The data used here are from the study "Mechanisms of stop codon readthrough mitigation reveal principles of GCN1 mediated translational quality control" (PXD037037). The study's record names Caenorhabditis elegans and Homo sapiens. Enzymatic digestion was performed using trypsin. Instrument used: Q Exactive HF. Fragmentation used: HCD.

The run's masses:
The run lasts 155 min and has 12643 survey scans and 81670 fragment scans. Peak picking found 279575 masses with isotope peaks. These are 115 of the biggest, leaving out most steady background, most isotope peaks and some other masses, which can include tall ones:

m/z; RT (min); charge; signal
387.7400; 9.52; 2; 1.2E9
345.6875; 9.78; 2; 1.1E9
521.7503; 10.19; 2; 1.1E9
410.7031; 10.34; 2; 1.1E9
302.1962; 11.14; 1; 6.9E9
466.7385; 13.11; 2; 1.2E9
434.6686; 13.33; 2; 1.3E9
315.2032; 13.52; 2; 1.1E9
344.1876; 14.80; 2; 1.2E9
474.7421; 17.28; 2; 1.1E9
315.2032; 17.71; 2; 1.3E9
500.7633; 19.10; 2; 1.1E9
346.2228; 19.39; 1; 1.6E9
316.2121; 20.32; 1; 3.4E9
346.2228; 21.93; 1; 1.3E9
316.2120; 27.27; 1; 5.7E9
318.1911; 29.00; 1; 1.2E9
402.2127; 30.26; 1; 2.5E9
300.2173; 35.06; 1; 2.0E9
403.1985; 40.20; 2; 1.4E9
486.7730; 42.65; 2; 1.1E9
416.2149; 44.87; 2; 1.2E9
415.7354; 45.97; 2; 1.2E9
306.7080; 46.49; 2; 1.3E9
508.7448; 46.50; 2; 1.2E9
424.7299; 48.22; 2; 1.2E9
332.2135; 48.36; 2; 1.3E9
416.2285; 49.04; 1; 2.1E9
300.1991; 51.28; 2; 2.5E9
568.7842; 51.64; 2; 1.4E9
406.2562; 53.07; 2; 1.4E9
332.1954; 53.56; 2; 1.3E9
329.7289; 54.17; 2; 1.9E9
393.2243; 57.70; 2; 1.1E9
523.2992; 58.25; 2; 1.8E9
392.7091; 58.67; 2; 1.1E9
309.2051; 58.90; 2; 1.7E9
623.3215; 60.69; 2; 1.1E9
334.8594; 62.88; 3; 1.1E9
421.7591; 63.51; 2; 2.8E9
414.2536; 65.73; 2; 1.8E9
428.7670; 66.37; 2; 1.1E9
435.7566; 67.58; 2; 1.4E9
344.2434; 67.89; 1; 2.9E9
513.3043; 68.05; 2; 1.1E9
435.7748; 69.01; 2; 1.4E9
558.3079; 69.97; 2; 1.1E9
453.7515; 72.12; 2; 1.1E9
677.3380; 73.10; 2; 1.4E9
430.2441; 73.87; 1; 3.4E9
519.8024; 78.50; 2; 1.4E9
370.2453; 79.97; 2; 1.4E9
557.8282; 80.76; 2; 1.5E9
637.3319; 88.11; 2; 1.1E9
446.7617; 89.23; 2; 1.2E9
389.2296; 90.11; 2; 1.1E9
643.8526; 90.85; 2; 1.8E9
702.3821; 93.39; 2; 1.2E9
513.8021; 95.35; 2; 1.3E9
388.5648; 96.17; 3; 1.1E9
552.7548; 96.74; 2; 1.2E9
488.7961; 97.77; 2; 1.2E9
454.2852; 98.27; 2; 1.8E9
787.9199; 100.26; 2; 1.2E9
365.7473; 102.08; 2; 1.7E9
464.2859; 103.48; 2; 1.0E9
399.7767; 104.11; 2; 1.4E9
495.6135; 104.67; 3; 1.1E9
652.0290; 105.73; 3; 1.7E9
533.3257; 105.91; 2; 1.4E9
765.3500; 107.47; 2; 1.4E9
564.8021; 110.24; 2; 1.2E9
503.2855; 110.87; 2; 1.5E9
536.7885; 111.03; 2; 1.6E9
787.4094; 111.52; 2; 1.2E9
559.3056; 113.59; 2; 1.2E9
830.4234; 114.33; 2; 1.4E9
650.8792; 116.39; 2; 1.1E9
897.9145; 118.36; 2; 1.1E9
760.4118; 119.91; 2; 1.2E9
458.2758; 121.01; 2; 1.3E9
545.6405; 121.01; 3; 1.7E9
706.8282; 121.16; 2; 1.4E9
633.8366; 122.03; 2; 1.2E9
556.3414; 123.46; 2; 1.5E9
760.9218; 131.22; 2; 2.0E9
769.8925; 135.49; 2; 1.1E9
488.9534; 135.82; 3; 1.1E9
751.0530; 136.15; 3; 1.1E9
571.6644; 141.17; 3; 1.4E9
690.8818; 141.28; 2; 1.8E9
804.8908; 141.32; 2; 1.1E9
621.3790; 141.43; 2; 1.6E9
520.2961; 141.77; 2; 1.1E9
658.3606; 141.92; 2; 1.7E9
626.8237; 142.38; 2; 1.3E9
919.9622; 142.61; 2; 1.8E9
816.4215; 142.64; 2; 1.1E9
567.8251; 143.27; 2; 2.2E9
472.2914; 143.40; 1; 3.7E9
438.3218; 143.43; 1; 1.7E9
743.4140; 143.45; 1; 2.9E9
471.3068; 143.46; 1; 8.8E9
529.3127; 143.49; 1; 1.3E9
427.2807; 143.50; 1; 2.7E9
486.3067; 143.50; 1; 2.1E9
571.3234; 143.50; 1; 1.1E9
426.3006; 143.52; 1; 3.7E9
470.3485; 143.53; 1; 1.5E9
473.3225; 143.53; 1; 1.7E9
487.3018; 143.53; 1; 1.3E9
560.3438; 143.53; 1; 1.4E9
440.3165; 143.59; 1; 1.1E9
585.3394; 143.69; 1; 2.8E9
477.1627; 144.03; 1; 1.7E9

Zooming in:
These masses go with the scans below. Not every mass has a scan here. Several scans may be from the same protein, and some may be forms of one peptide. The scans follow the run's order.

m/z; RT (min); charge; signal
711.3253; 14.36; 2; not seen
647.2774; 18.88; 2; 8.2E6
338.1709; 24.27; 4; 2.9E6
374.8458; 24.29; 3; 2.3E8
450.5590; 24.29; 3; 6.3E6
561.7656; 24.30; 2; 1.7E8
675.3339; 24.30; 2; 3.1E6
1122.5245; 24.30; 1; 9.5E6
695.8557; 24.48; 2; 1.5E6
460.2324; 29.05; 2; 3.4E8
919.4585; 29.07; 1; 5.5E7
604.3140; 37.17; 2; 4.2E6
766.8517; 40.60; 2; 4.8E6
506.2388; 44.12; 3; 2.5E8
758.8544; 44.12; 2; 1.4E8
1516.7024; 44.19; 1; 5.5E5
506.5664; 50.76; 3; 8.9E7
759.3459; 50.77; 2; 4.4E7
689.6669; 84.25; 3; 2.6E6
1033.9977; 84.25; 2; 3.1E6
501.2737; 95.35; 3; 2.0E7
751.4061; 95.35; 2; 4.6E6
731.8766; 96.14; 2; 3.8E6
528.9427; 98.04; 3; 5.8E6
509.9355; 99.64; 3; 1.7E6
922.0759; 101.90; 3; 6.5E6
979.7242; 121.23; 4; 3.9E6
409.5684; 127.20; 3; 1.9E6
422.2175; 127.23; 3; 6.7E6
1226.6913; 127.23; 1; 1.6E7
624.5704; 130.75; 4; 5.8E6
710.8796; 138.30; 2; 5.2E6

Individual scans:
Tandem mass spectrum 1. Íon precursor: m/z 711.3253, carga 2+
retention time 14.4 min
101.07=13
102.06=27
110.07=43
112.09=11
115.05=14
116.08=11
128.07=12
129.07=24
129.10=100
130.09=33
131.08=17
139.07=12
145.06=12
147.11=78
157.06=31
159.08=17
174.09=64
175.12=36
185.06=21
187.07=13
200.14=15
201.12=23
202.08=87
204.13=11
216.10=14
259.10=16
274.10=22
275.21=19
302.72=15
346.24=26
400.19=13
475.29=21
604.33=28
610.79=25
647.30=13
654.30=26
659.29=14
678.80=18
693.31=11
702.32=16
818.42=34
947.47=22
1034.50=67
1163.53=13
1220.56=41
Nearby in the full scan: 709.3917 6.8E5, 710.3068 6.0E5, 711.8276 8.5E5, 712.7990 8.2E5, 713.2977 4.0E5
Likeliest peptide: NSGESEDVEEAKK (confidence 99%)
Assigned peaks: 129.10 is y1-H2O, 202.08 is b2, 147.11 is y1, 1034.50 is y9, 174.09 is a2, 1220.56 is y11, 818.42 is y7, 130.09 is y1-NH3, 604.33 is y5, 102.06 is E immonium, 654.30 is y12(2+), 346.24 is y3, 610.79 is y11(2+), 947.47 is y8, 274.10 is internal SGE, 185.06 is b2-NH3, 475.29 is y4, 275.21 is y2, 159.08 is internal GE-CO, 259.10 is b3, 702.32 is precursor-H2O(2+), 200.14 is internal AK, 187.07 is internal GE, 1163.53 is y10, 145.06 is internal SG

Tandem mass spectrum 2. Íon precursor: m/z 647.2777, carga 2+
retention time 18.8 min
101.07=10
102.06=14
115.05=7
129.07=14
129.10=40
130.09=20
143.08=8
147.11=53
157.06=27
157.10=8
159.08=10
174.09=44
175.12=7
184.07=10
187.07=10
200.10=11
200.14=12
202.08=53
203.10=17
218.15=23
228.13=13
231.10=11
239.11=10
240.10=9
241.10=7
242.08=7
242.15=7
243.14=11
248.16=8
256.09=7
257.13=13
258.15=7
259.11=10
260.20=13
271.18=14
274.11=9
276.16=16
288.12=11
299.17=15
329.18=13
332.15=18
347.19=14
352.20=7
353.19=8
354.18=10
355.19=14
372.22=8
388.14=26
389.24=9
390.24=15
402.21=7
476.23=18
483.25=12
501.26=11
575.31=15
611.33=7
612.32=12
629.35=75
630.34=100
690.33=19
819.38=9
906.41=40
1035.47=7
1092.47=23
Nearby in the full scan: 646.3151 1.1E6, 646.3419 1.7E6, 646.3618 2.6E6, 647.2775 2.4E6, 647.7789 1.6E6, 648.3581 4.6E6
Relative to scan 1, this peptide measures about 128.10 Da lighter. Shared peaks include scan 1's b2, b3 and y1. Moved by the same mass: that scan's y3 to 218.15 (y2 here), y4 to 347.19 (y3 here), y5 to 476.23 (y4 here), y7 to 690.33 (y6 here), y8 to 819.38 (y7 here).
Likeliest peptide: NSGESEDVEEAK (confidence 99%)
Assigned peaks: 202.08 is b2, 147.11 is y1, 174.09 is a2, 906.41 is y8, 129.10 is y1-H2O, 218.15 is y2, 1092.47 is y10, 130.09 is y1-NH3, 690.33 is y6, 476.23 is y4, 575.31 is y5, 347.19 is y3, 102.06 is E immonium, 329.18 is y3-H2O, 200.14 is y2-H2O, 184.07 is b2-H2O, 259.11 is b3, 819.38 is y7, 274.11 is internal SGE, 256.09 is internal SGE-H2O, 242.08 is b3-NH3

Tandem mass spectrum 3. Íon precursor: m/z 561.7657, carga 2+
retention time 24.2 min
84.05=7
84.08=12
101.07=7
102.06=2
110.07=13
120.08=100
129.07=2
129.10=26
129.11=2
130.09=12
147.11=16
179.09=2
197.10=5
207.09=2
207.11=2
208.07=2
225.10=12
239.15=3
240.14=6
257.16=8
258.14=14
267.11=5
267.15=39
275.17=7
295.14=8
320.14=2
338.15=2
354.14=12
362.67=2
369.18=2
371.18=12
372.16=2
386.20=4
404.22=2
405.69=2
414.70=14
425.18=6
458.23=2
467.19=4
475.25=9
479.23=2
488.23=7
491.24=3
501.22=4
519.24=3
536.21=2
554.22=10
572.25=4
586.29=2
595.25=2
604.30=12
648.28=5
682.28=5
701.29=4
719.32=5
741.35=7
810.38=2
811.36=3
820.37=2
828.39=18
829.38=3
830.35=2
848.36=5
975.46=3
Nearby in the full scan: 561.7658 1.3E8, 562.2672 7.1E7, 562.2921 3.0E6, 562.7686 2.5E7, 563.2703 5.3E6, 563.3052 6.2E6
Likeliest peptide: FFSHEAEQK (confidence 99%)
Assigned peaks: 120.08 is F immonium, 267.15 is a2, 129.10 is y1-H2O, 828.39 is y7, 147.11 is y1, 258.14 is y2-NH3, 414.70 is y7(2+), 110.07 is H immonium, 225.10 is internal SH, 354.14 is internal SHE, 604.30 is y5, 371.18 is y6(2+), 84.08 is K-NH3 immonium, 130.09 is y1-NH3, 475.25 is y4, 295.14 is b2, 257.16 is y2-H2O, 84.05 is E-H2O immonium, 275.17 is y2, 741.35 is y6, 101.07 is Q immonium, 488.23 is y8(2+), 425.18 is internal SHEA, 197.10 is internal SH-CO, 267.11 is internal HE, 848.36 is b7, 719.32 is b6, 648.28 is b5, 467.19 is internal HEAE, 386.20 is y3-H2O, 811.36 is y7-NH3, 519.24 is b4, 975.46 is y8, 491.24 is a4, 404.22 is y3, 586.29 is y5-H2O, 338.15 is internal HEA, 830.35 is b7-H2O, 102.06 is E immonium, 405.69 is y7-H2O(2+), 810.38 is y7-H2O, 207.09 is internal SH-H2O, 479.23 is y8-H2O(2+), 320.14 is internal HEA-H2O, 362.67 is y6-NH3(2+), 372.16 is internal FSH, 820.37 is a7, 458.23 is y4-NH3

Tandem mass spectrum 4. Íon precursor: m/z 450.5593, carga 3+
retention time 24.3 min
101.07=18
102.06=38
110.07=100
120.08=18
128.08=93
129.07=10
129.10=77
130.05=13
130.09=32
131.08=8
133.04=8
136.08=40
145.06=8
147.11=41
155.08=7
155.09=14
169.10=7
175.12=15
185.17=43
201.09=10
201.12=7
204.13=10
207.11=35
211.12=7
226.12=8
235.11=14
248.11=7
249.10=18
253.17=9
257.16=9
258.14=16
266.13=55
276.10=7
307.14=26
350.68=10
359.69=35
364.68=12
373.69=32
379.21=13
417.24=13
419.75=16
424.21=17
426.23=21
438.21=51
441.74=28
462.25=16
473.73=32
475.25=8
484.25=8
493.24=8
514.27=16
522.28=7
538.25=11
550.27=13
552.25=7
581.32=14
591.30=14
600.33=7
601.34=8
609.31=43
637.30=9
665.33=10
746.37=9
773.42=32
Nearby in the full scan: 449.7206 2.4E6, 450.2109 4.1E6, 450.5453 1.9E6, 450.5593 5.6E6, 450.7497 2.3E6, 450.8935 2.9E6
Against scan 3, the neutral mass is about 227.14 Da heavier. Recurring here: scan 3's y1 and y4. Moved by the same mass: that scan's b2 to 522.28 (b4 here), b4 to 746.37 (b6 here).
Likeliest peptide: ARFFSHEAEQK (confidence 99%)
Assigned peaks: 110.07 is H immonium, 129.10 is y1-H2O, 438.21 is b7(2+), 609.31 is b5, 147.11 is y1, 102.06 is E immonium, 473.73 is b8(2+), 373.69 is b6(2+), 130.09 is y1-NH3, 101.07 is Q immonium, 120.08 is F immonium, 258.14 is y2-NH3, 591.30 is b5-H2O, 581.32 is a5, 364.68 is b6-H2O(2+), 538.25 is b9(2+), 746.37 is b6, 257.16 is y2-H2O, 475.25 is y4, 211.12 is b2-NH3, 522.28 is b4

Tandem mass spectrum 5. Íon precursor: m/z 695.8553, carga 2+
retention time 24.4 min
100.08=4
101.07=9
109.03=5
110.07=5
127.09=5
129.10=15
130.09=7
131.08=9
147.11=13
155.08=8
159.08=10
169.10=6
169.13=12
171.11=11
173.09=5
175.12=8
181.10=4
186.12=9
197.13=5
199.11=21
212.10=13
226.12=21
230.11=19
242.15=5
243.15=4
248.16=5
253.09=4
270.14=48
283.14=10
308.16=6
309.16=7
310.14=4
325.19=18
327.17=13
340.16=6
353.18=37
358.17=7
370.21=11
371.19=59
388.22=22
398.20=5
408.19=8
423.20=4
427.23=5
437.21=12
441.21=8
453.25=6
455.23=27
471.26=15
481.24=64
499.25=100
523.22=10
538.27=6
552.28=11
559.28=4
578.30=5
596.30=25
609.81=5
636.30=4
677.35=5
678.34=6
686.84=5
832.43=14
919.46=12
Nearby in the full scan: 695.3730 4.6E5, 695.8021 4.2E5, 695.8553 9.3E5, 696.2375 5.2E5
Likeliest peptide: ATGGK[+57.0215]SPVIDC[+57.0215]TK (confidence 75%); alternatively another sequence or form (confidence 25%)
Assigned peaks: 455.23 is b5-NH3, 230.11 is b3, 129.10 is y1-H2O, 832.43 is y7, 147.11 is y1, 212.10 is b3-H2O, 919.46 is y8, 523.22 is y4, 155.08 is b2-H2O, 408.19 is y3, 130.09 is y1-NH3, 173.09 is b2, 609.81 is y11(2+), 248.16 is y2, 636.30 is y5, 559.28 is b6

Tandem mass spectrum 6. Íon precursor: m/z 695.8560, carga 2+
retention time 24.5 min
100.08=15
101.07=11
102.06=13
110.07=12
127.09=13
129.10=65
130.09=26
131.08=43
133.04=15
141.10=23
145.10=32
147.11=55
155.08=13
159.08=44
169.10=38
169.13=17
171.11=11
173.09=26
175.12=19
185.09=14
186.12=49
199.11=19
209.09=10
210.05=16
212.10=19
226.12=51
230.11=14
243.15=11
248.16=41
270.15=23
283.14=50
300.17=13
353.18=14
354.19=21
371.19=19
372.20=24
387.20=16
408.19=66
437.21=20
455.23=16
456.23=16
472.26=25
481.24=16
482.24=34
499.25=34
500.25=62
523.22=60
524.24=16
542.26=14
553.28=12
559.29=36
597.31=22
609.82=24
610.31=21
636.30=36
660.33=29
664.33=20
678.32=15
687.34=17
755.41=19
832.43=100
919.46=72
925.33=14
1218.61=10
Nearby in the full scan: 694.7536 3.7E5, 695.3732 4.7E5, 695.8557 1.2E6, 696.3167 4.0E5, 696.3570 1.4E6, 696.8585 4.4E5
Likeliest peptide: ATGGK[+57.0215]SPVIDC[+57.0215]TK (confidence 75%); alternatively another sequence or form (confidence 25%)
Assigned peaks: 832.43 is y7, 919.46 is y8, 408.19 is y3, 129.10 is y1-H2O, 523.22 is y4, 147.11 is y1, 159.08 is internal TG, 131.08 is internal TG-CO, 248.16 is y2, 559.29 is b6, 636.30 is y5, 145.10 is a2, 660.33 is y12(2+), 173.09 is b2, 130.09 is y1-NH3, 472.26 is b5, 609.82 is y11(2+), 755.41 is b8, 212.10 is b3-H2O, 687.34 is precursor-NH3(2+), 387.20 is internal GGK[+57.0215]S, 455.23 is b5-NH3, 133.04 is C(cam) immonium, 542.26 is b6-NH3, 230.11 is b3, 185.09 is internal SP, 300.17 is internal GGK[+57.0215], 155.08 is b2-H2O, 243.15 is internal GK[+57.0215], 1218.61 is y11

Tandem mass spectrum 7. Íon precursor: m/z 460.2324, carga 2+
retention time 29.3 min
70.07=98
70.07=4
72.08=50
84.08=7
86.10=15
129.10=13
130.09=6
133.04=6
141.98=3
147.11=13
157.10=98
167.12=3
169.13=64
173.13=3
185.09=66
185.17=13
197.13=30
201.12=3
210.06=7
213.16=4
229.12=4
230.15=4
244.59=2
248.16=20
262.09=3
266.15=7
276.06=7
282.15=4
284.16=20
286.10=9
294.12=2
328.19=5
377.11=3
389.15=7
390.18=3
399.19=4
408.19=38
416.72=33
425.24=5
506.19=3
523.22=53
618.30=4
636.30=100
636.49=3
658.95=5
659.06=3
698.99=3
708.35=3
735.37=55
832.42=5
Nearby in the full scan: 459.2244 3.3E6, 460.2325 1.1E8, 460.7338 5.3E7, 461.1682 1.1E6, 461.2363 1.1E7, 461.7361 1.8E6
Likeliest peptide: SPVIDC[+57.0215]TK (confidence 99%)
Assigned peaks: 636.30 is y5, 70.07 is P immonium, 157.10 is a2, 185.09 is b2, 169.13 is internal PV-CO, 735.37 is y6, 523.22 is y4, 72.08 is V immonium, 408.19 is y3, 416.72 is y7(2+), 197.13 is internal PV, 248.16 is y2, 284.16 is b3, 86.10 is L/I immonium, 185.17 is internal VI-CO, 147.11 is y1, 129.10 is y1-H2O, 389.15 is internal IDC[+57.0215], 266.15 is b3-H2O, 276.06 is internal DC[+57.0215], 84.08 is K-NH3 immonium, 133.04 is C(cam) immonium, 130.09 is y1-NH3, 425.24 is internal PVID, 328.19 is internal VID, 832.42 is y7, 213.16 is internal VI, 230.15 is y2-H2O, 618.30 is y5-H2O, 229.12 is internal ID, 262.09 is internal C[+57.0215]T, 377.11 is internal DC[+57.0215]T, 201.12 is internal ID-CO, 390.18 is y3-H2O, 506.19 is y4-NH3

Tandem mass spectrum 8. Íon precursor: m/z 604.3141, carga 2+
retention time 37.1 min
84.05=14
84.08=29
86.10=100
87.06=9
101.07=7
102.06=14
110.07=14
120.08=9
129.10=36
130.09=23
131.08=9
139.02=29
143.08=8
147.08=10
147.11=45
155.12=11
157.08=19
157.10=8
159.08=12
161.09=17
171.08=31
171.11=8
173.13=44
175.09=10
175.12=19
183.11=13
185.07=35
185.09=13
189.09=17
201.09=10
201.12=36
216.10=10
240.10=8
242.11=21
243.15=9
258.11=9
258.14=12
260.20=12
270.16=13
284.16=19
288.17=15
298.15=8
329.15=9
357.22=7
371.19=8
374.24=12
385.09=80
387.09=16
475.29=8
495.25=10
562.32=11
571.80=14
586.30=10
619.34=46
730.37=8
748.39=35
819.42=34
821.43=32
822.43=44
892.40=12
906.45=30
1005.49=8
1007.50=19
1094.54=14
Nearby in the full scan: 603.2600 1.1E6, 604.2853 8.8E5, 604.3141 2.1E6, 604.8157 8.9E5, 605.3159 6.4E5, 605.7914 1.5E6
Likeliest peptide: LSTSAEGSTNLK (confidence 99%)
Assigned peaks: 86.10 is L/I immonium, 619.34 is y6, 147.11 is y1, 173.13 is a2, 129.10 is y1-H2O, 201.12 is b2, 748.39 is y7, 819.42 is y8, 171.08 is internal ST-H2O, 906.45 is y9, 84.08 is K-NH3 immonium, 130.09 is y1-NH3, 1007.50 is y10, 284.16 is b3-H2O, 161.09 is internal ST-CO, 189.09 is internal ST, 102.06 is E immonium, 1094.54 is y11, 84.05 is E-H2O immonium, 183.11 is b2-H2O, 374.24 is y3, 159.08 is internal SA, 260.20 is y2, 562.32 is y5, 216.10 is internal TN, 201.09 is internal AE, 495.25 is y10-H2O(2+), 131.08 is internal SA-CO, 258.11 is internal AEG, 87.06 is N immonium, 240.10 is internal AEG-H2O, 730.37 is y7-H2O, 371.19 is b4-H2O, 475.29 is y4, 357.22 is y3-NH3

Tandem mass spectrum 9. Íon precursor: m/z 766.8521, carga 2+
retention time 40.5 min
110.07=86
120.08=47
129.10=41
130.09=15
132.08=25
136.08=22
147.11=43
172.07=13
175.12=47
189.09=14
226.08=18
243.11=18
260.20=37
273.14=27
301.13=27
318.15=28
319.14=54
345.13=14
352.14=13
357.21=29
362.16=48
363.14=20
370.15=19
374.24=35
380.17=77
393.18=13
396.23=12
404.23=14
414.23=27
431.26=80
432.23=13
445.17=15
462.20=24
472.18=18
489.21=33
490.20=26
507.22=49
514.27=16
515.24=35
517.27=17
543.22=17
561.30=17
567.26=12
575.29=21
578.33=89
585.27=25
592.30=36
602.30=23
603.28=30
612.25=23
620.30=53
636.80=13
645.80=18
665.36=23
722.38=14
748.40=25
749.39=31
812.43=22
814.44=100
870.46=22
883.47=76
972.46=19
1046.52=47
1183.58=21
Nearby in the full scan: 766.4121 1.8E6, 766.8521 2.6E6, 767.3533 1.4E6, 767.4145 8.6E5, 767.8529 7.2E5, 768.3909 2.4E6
Likeliest peptide: NQHYC[+57.0215]P[+15.9949]TVNVER (confidence 35%); alternatively another sequence or form (confidence 65%)
Assigned peaks: 110.07 is H immonium, 380.17 is b3, 362.16 is b3-H2O, 175.12 is y1, 515.24 is a4, 414.23 is internal TVNV, 812.43 is y7-H2O, 136.08 is Y immonium, 363.14 is b3-NH3, 972.46 is y8-H2O, 226.08 is b2-NH3, 243.11 is b2, 645.80 is y10(2+), 517.27 is y4, 543.22 is b4, 636.80 is y10-H2O(2+)

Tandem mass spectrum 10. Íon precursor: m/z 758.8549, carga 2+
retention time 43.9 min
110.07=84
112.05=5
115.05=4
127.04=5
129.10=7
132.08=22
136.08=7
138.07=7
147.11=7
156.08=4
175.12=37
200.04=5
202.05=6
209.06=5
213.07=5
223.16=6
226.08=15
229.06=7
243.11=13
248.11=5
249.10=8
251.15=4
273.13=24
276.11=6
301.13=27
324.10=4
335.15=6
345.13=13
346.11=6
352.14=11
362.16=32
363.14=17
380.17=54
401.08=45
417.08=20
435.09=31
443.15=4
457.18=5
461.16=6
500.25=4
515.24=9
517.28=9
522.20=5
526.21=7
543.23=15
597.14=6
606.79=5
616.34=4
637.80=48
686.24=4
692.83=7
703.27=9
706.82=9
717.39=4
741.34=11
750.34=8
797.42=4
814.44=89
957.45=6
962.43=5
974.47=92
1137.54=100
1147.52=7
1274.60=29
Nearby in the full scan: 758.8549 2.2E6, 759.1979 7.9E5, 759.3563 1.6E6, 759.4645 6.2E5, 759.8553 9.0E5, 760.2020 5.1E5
Likeliest peptide: NQHYC[+57.0215]PTVNVER (confidence 99%)
Assigned peaks: 1137.54 is y9, 974.47 is y8, 814.44 is y7, 110.07 is H immonium, 380.17 is b3, 637.80 is y10(2+), 175.12 is y1, 362.16 is b3-H2O, 1274.60 is y10, 301.13 is internal HY, 273.13 is internal HY-CO, 363.14 is b3-NH3, 543.23 is b4, 226.08 is b2-NH3, 243.11 is b2, 515.24 is a4, 517.28 is y4, 703.27 is b5, 750.34 is precursor-NH3(2+), 692.83 is y11-H2O(2+), 526.21 is b4-NH3, 136.08 is Y immonium, 957.45 is y8-NH3, 461.16 is internal HYC[+57.0215], 616.34 is y5, 500.25 is y4-NH3, 717.39 is y6, 686.24 is b5-NH3, 324.10 is internal YC[+57.0215], 797.42 is y7-NH3

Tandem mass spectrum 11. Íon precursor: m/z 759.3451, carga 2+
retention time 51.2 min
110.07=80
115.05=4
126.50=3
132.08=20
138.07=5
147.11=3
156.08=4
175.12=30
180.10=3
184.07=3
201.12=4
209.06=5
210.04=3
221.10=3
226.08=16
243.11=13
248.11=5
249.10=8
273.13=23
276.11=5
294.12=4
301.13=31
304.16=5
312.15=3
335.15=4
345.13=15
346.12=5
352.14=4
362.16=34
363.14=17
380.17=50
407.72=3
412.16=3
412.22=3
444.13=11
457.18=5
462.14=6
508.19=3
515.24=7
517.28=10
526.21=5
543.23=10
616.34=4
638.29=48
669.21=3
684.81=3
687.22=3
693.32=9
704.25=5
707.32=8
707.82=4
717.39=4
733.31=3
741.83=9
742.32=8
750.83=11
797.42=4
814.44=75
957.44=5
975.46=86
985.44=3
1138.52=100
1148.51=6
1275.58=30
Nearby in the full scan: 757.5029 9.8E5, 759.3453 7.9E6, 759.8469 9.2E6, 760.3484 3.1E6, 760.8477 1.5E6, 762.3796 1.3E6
Likeliest peptide: none found

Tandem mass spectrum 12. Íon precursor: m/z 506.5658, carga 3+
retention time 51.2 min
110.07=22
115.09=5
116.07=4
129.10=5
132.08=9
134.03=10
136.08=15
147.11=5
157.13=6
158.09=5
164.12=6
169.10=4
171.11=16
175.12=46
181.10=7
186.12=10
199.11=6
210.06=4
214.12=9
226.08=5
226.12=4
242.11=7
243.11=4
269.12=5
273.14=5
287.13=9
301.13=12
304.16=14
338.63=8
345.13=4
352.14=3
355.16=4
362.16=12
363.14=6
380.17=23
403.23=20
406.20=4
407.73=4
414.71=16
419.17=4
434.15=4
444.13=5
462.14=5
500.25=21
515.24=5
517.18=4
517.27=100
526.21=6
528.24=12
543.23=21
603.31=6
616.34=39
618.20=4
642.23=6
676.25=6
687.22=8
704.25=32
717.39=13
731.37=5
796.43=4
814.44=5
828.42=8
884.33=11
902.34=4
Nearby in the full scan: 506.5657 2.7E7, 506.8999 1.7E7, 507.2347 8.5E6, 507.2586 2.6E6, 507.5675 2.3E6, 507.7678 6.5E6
Likeliest peptide: not identified

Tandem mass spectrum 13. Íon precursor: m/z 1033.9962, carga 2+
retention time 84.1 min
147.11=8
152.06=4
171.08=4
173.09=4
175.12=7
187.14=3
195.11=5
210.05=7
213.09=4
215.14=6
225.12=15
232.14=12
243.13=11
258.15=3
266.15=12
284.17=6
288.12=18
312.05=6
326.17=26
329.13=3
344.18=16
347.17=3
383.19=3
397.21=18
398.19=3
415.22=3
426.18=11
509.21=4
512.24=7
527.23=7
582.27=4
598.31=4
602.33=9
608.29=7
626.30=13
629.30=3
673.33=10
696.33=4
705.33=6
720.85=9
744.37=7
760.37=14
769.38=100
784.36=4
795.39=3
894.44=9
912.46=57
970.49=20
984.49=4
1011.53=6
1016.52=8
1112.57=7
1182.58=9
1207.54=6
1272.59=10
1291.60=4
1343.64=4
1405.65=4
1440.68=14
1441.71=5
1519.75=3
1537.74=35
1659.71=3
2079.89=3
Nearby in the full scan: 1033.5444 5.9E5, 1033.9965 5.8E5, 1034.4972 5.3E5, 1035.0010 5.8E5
Likeliest peptide: [+42.0106]-SLTADPPAC[+57.0215]TVPAAGGSSTHK (confidence 99%)
Assigned peaks: 769.38 is y16(2+), 912.46 is y10, 1537.74 is y16, 326.17 is b3-H2O, 397.21 is b4-H2O, 288.12 is internal TAD, 344.18 is b3, 225.12 is b2-H2O, 1440.68 is y15, 760.37 is y16-H2O(2+), 266.15 is internal PPA, 243.13 is b2, 426.18 is internal PPAC[+57.0215], 673.33 is y7, 1272.59 is y13, 894.44 is y10-H2O, 720.85 is y15(2+), 147.11 is y1, 744.37 is y8, 1112.57 is y12, 512.24 is b5-H2O, 527.23 is internal PPAC[+57.0215]T, 284.17 is y2, 215.14 is a2, 1011.53 is y11, 195.11 is internal PP, 1343.64 is y14, 173.09 is internal TA, 213.09 is internal DP, 1519.75 is y16-H2O, 329.13 is internal PAC[+57.0215], 415.22 is b4, 795.39 is b8

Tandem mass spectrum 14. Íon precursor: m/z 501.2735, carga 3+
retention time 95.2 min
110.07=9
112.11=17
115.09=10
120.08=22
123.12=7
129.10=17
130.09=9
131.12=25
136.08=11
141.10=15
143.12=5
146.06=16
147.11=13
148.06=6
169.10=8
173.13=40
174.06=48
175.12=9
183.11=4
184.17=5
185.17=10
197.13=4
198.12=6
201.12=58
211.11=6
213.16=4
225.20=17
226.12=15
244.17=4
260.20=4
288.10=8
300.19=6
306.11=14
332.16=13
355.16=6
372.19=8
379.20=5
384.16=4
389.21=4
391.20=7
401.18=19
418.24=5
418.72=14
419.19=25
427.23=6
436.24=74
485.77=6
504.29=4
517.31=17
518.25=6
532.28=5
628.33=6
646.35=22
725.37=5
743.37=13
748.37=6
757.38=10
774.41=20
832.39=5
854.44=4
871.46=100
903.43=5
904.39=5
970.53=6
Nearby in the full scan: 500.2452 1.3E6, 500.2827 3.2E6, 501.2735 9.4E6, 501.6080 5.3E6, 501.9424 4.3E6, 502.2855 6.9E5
Likeliest peptide: LW[+31.9898]SLVPQEVRDK (confidence 90%)
Assigned peaks: 871.46 is y7, 436.24 is y7(2+), 201.12 is internal SL, 173.13 is internal SL-CO, 419.19 is b3, 646.35 is y5, 774.41 is y6, 401.18 is b3-H2O, 129.10 is y1-H2O, 517.31 is y4, 226.12 is internal PQ, 306.11 is internal W[+31.9898]S, 147.11 is y1, 332.16 is b2, 185.17 is internal LV-CO, 757.38 is y6-NH3, 130.09 is y1-NH3, 288.10 is internal W[+31.9898]S-H2O, 391.20 is a3, 300.19 is internal SLV, 970.53 is y8, 485.77 is y8(2+), 198.12 is internal PQ-CO, 628.33 is y5-H2O, 427.23 is y7-H2O(2+), 418.24 is y3, 532.28 is b4, 379.20 is y6-NH3(2+), 213.16 is internal LV, 854.44 is y7-NH3, 197.13 is internal VP, 183.11 is internal SL-H2O

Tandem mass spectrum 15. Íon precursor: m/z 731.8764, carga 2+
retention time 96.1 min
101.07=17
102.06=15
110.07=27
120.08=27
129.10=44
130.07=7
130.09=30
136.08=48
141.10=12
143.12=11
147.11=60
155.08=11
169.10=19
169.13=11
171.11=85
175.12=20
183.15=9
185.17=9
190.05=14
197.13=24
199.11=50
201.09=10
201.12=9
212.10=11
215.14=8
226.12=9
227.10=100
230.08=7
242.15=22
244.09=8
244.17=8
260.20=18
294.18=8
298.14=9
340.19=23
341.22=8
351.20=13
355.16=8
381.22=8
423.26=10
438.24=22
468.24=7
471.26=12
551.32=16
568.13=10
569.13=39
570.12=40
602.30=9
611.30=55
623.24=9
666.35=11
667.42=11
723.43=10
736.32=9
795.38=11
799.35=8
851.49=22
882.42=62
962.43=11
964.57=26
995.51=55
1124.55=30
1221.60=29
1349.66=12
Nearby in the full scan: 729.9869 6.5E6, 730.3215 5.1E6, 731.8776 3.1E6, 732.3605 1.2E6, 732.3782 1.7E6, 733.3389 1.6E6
Likeliest peptide: IGAPEISEDQYIK (confidence 99%)
Assigned peaks: 227.10 is internal PE, 171.11 is b2, 882.42 is y7, 147.11 is y1, 995.51 is y8, 611.30 is y10(2+), 199.11 is internal PE-CO, 136.08 is Y immonium, 129.10 is y1-H2O, 1124.55 is y9, 130.09 is y1-NH3, 1221.60 is y10, 340.19 is internal PEI, 242.15 is b3, 169.10 is internal AP, 260.20 is y2, 101.07 is Q immonium, 551.32 is y4, 102.06 is E immonium, 1349.66 is y12, 141.10 is internal AP-CO, 795.38 is y6, 666.35 is y5, 143.12 is a2, 423.26 is y3, 226.12 is internal GAP, 298.14 is internal APE, 201.12 is internal IS, 602.30 is y10-H2O(2+), 355.16 is internal GAPE, 244.09 is internal DQ, 468.24 is b5

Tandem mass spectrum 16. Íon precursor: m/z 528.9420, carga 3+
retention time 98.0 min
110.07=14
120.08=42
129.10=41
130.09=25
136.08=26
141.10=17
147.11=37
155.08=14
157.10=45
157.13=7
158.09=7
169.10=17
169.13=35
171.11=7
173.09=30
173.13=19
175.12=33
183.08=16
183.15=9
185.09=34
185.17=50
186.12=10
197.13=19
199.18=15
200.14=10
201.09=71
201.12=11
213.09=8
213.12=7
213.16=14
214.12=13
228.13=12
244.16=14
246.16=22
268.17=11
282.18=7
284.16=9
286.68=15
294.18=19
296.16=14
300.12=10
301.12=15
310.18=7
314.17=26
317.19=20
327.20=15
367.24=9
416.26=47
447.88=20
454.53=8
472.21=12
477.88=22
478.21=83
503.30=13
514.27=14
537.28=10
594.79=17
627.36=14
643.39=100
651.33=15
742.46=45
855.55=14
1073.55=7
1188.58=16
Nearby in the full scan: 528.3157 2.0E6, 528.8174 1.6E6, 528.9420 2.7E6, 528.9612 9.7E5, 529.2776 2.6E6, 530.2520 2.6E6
Compared with scan 7, this peptide measures about 665.35 Da heavier. The peaks in common include that scan's b2, b3 and y1. Shifted by that mass: scan 7's y3 to 1073.55 (y8 here), y4 to 1188.58 (y9 here).
Likeliest peptide: SPVIDC[+57.0215]TK[+57.0215]LGYFK (confidence 75%); alternatively another sequence or form (confidence 25%)
Assigned peaks: 157.10 is a2, 120.08 is F immonium, 129.10 is y1-H2O, 147.11 is y1, 185.09 is b2, 136.08 is Y immonium, 130.09 is y1-NH3, 294.18 is y2, 594.79 is y9(2+), 1188.58 is y9, 651.33 is y10(2+), 627.36 is y5, 514.27 is y4, 537.28 is y8(2+), 284.16 is b3, 1073.55 is y8

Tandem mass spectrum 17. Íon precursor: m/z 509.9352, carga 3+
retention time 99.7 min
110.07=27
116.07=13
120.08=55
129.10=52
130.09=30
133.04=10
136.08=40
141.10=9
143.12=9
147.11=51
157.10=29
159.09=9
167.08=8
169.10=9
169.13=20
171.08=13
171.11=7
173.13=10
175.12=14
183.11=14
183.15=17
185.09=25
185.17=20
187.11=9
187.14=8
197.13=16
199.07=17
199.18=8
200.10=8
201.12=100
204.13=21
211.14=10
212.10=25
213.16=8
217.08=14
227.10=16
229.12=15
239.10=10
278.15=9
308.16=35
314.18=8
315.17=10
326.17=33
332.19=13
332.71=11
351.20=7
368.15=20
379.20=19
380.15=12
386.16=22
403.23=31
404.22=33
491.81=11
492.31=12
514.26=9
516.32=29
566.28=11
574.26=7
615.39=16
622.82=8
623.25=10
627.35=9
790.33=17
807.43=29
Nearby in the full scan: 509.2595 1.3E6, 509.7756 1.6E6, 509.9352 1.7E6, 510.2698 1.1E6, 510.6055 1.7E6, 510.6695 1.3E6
Likeliest peptide: SPVIDC[+57.0215]TKLGYFK (confidence 99%)
Assigned peaks: 120.08 is F immonium, 129.10 is y1-H2O, 147.11 is y1, 136.08 is Y immonium, 130.09 is y1-NH3, 157.10 is a2, 185.09 is b2, 566.28 is y9(2+), 133.04 is C(cam) immonium, 514.26 is y4, 627.35 is y5, 314.18 is y5(2+), 622.82 is y10(2+), 167.08 is b2-H2O

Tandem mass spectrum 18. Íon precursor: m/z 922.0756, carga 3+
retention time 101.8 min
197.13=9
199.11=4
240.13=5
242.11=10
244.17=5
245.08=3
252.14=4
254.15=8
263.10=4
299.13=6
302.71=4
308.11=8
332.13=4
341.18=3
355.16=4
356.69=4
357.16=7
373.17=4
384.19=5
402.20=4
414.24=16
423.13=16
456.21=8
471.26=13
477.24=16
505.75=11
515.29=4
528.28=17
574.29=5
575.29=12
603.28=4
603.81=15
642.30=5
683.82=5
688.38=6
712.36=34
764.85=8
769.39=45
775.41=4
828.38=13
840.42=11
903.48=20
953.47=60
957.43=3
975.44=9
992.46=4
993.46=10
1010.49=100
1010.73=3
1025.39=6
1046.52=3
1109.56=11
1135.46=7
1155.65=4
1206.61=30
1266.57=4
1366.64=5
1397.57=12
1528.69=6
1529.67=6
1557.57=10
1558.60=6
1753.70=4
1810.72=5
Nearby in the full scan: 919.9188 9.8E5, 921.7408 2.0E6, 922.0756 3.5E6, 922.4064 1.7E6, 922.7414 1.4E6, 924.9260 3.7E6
Likeliest peptide: not identified

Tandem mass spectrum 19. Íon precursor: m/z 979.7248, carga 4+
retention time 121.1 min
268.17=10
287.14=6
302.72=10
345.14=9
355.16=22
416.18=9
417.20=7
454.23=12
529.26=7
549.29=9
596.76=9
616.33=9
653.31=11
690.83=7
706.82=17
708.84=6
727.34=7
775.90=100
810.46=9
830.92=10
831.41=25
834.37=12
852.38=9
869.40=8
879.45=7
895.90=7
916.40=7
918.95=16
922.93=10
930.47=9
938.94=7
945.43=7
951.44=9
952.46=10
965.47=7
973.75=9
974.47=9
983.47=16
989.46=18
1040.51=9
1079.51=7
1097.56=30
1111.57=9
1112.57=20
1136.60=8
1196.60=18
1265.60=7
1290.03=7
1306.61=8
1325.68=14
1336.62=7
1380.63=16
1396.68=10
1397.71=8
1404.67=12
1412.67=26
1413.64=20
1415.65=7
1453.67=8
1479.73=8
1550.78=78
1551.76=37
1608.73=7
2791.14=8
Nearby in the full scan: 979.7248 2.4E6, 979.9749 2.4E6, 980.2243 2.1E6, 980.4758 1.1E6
Likeliest peptide: ALTNESFFQRADVEENVESAQPGAEVGTEHNAELVK (confidence 90%)
Assigned peaks: 775.90 is y15(2+), 1550.78 is y15, 1097.56 is y10, 831.41 is y16-NH3(2+), 355.16 is internal PGAE, 983.47 is y19(2+), 918.95 is y18(2+), 1380.63 is b12, 1325.68 is y12, 454.23 is internal PGAEV, 268.17 is b3-H2O, 830.92 is y16-H2O(2+), 974.47 is y19-H2O(2+), 549.29 is y10(2+), 810.46 is y7, 345.14 is internal TNE, 416.18 is internal ESAQ, 869.40 is b15(2+), 1479.73 is b13, 690.83 is b12(2+), 529.26 is b5, 287.14 is internal SAQ

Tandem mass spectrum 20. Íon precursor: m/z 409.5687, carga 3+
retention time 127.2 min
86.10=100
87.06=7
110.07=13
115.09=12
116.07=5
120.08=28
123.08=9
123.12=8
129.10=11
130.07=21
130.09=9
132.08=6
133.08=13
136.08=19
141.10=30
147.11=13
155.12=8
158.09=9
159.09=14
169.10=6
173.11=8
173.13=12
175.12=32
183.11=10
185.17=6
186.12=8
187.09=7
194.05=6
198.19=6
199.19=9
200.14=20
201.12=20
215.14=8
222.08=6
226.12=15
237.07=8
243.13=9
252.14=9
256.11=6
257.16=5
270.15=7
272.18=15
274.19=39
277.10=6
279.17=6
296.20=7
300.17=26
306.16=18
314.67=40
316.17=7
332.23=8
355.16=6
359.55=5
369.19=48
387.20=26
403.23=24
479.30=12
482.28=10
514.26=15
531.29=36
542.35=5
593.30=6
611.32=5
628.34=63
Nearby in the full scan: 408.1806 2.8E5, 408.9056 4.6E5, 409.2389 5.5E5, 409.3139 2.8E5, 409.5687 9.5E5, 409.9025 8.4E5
Likeliest peptide: LWSLVPQEVR (confidence 99%)
Assigned peaks: 86.10 is L/I immonium, 628.34 is y5, 369.19 is b3-H2O, 314.67 is y5(2+), 274.19 is y2, 531.29 is y4, 175.12 is y1, 387.20 is b3, 403.23 is y3, 201.12 is internal SL, 306.16 is y5-NH3(2+), 226.12 is internal PQ, 272.18 is a2, 514.26 is y4-NH3, 159.09 is W immonium, 173.13 is internal SL-CO, 482.28 is b4-H2O, 183.11 is internal SL-H2O, 158.09 is y1-NH3, 355.16 is internal PQE, 257.16 is y2-NH3, 611.32 is y5-NH3

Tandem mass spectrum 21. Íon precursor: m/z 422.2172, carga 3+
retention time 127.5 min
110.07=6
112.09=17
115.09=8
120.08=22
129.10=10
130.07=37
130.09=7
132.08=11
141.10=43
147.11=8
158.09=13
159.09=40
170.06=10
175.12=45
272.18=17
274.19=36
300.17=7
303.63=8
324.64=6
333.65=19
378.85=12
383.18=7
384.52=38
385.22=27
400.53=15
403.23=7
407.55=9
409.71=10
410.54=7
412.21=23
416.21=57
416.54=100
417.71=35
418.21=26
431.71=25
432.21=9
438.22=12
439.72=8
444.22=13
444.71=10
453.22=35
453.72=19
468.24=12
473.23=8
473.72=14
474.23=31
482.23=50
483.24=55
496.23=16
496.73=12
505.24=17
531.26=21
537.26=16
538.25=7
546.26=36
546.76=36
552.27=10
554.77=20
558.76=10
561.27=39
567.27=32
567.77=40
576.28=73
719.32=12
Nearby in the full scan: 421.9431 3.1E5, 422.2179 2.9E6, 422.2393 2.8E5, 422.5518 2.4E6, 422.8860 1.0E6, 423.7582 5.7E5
Against scan 20, the neutral mass is about 37.95 Da heavier. The peaks in common include that scan's y1 and y2. Moved by the same mass, divided by the ion's charge: scan 20's y5(2+) to 333.65.
Likeliest peptide: LWSLVPQEVR with a calcium ion in place of two protons (+37.947 Da) (unlocalised) (confidence 90%)
Assigned peaks: 416.54 is precursor-NH3(3+), 576.28 is y9(2+), 416.21 is precursor-H2O(3+), 483.24 is y8(2+), 175.12 is y1, 159.09 is W immonium, 567.77 is y9-NH3(2+), 384.52 is y9(3+), 274.19 is y2, 567.27 is y9-H2O(2+), 474.23 is y8-H2O(2+), 333.65 is y5(2+), 272.18 is a2, 112.09 is R-NH3 immonium, 158.09 is y1-NH3, 439.72 is y7(2+), 300.17 is b2, 383.18 is y6(2+), 324.64 is y5-H2O(2+)

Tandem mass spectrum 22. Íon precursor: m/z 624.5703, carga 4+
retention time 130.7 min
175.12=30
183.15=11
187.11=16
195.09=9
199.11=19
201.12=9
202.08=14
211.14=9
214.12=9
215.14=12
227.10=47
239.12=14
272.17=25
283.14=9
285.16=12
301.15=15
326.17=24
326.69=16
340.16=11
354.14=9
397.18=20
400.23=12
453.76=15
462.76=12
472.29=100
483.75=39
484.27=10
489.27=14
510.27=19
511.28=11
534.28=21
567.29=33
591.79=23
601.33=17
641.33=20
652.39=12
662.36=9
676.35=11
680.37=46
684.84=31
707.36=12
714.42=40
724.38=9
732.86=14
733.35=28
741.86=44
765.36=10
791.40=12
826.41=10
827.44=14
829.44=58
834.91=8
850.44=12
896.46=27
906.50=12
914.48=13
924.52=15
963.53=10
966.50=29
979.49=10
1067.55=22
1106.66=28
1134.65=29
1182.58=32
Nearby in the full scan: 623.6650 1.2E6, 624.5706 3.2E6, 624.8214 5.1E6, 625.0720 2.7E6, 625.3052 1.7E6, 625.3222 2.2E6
Likeliest peptide: TTHGIGLFSVNSVDTHDLEPSIR (confidence 99%)
Assigned peaks: 472.29 is y4, 829.44 is y7, 227.10 is internal EP, 680.37 is b7, 741.86 is y13(2+), 714.42 is y6, 483.75 is y8(2+), 567.29 is b6, 1182.58 is y10, 684.84 is y12(2+), 175.12 is y1, 966.50 is y8, 733.35 is y13-NH3(2+), 896.46 is b9-H2O, 591.79 is y10(2+), 1067.55 is y9, 534.28 is y9(2+), 397.18 is b4, 641.33 is y11(2+), 199.11 is internal EP-CO, 510.27 is b5, 601.33 is y5, 187.11 is internal SV, 301.15 is internal SVN, 827.44 is b8, 202.08 is internal NS, 239.12 is internal TH, 732.86 is y13-H2O(2+), 914.48 is b9, 791.40 is y14(2+), 340.16 is b3, 826.41 is y15-NH3(2+), 201.12 is internal SI, 354.14 is internal DTH, 283.14 is internal SVN-H2O, 195.09 is internal HG, 662.36 is b7-H2O, 214.12 is internal VN, 834.91 is y15(2+)

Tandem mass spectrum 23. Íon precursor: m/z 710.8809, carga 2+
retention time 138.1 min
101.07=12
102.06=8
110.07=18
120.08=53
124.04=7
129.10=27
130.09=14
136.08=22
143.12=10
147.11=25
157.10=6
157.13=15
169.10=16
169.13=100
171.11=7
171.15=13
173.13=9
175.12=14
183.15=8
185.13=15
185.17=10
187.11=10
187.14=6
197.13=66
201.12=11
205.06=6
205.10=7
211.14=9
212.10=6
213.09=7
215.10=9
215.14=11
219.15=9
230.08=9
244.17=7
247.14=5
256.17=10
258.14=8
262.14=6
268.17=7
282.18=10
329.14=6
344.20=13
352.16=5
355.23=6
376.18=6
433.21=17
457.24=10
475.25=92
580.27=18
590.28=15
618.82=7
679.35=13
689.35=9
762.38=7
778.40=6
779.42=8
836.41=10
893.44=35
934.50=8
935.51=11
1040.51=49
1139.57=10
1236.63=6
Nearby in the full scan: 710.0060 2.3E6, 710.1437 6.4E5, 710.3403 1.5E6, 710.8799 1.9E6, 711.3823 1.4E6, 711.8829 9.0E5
Likeliest peptide: IAPVFGFVDPSGSK (confidence 99%)
Assigned peaks: 475.25 is y5, 120.08 is F immonium, 1040.51 is y10, 893.44 is y9, 129.10 is y1-H2O, 147.11 is y1, 590.28 is y6, 185.13 is b2, 157.13 is a2, 130.09 is y1-NH3, 344.20 is internal PVF, 836.41 is y8, 282.18 is b3, 1139.57 is y11, 457.24 is y5-H2O, 689.35 is y7, 618.82 is y12(2+), 268.17 is internal APV, 329.14 is internal PSGS, 1236.63 is y12, 352.16 is internal FGF
Further peaks fit a co-eluting peptide: GM[+15.9949]AM[+15.9949]NLDVDNVGVVVFGNDK (3+, m/z 709.34): 205.06 is b2, 262.14 is y2, 376.18 is y3, 433.21 is y4, 580.27 is y5, 679.35 is y6, 934.50 is y9

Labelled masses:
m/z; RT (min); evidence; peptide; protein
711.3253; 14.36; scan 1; NSGESEDVEEAKK; Vacuolar ATPase assembly protein VMA22 (O01314)
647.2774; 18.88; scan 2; NSGESEDVEEAK; Vacuolar ATPase assembly protein VMA22 (O01314)
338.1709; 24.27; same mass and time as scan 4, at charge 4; ARFFSHEAEQK; rpl-27a
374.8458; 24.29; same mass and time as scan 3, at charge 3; FFSHEAEQK; rpl-27a
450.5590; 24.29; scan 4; ARFFSHEAEQK; rpl-27a
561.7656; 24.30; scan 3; FFSHEAEQK; rpl-27a
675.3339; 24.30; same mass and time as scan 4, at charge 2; ARFFSHEAEQK; rpl-27a
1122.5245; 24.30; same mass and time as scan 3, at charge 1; FFSHEAEQK; rpl-27a
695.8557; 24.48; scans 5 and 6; ATGGK[+57.0215]SPVIDC[+57.0215]TK (uncertain); rpl-27a, if the peptide is right
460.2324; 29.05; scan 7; SPVIDC[+57.0215]TK; rpl-27a
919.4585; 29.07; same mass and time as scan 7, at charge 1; SPVIDC[+57.0215]TK; rpl-27a
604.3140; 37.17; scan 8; LSTSAEGSTNLK; cts-1
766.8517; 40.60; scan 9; NQHYC[+57.0215]P[+15.9949]TVNVER (only a guess); rpl-27a, if the peptide is right
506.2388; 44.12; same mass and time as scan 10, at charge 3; NQHYC[+57.0215]PTVNVER; rpl-27a
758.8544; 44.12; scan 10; NQHYC[+57.0215]PTVNVER; rpl-27a
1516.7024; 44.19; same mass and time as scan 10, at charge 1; NQHYC[+57.0215]PTVNVER; rpl-27a
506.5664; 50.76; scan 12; not assigned; -
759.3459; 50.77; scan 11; not assigned; -
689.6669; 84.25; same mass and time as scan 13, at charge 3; [+42.0106]-SLTADPPAC[+57.0215]TVPAAGGSSTHK; ssp-10 (or a close relative)
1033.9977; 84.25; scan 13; [+42.0106]-SLTADPPAC[+57.0215]TVPAAGGSSTHK; ssp-10 (or a close relative)
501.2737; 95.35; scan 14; LW[+31.9898]SLVPQEVRDK; rpl-27a
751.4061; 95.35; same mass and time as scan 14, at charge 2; LW[+31.9898]SLVPQEVRDK; rpl-27a
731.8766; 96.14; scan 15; IGAPEISEDQYIK; mrpl-44
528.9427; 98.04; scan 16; SPVIDC[+57.0215]TK[+57.0215]LGYFK (uncertain); rpl-27a, if the peptide is right
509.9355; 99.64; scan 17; SPVIDC[+57.0215]TKLGYFK; rpl-27a
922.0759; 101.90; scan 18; not assigned; -
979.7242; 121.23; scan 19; ALTNESFFQRADVEENVESAQPGAEVGTEHNAELVK; mrpl-44
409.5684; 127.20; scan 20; LWSLVPQEVR; rpl-27a
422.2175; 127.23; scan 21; LWSLVPQEVR, carrying a calcium ion in place of two protons (+37.947 Da) at an undetermined site; rpl-27a
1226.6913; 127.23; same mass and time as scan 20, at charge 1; LWSLVPQEVR; rpl-27a
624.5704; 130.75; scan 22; TTHGIGLFSVNSVDTHDLEPSIR; Vacuolar ATPase assembly protein VMA22 (O01314)
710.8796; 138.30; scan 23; IAPVFGFVDPSGSK; ssp-10 (or a close relative)

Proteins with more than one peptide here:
- Scans 1, 2 and 22: 3 peptides of Vacuolar ATPase assembly protein VMA22 (CELE_F02E9.1, O01314). These scans cover residues 30-52 and 90-102 of its 154 residues.
- Scans 3, 4, 7, 10, 14, 17, 20 and 21: 7 peptides of Large ribosomal subunit protein uL15 (rpl-27a, Q9BKU5). These scans cover residues 66-89, 95-107 and 123-133 of its 145 residues. Scans 5, 6, 9 and 16 may belong here too.
- Scans 13 and 23: 2 peptides of Sperm-specific class P protein 10 (ssp-10, Q21289). These scans cover residues 2-22 and 45-58 of its 109 residues. Each could also come from a close relative.
- Scans 15 and 19: 2 peptides of Large ribosomal subunit protein mL44 (mrpl-44, P34384). These scans cover residues 68-116 of its 394 residues.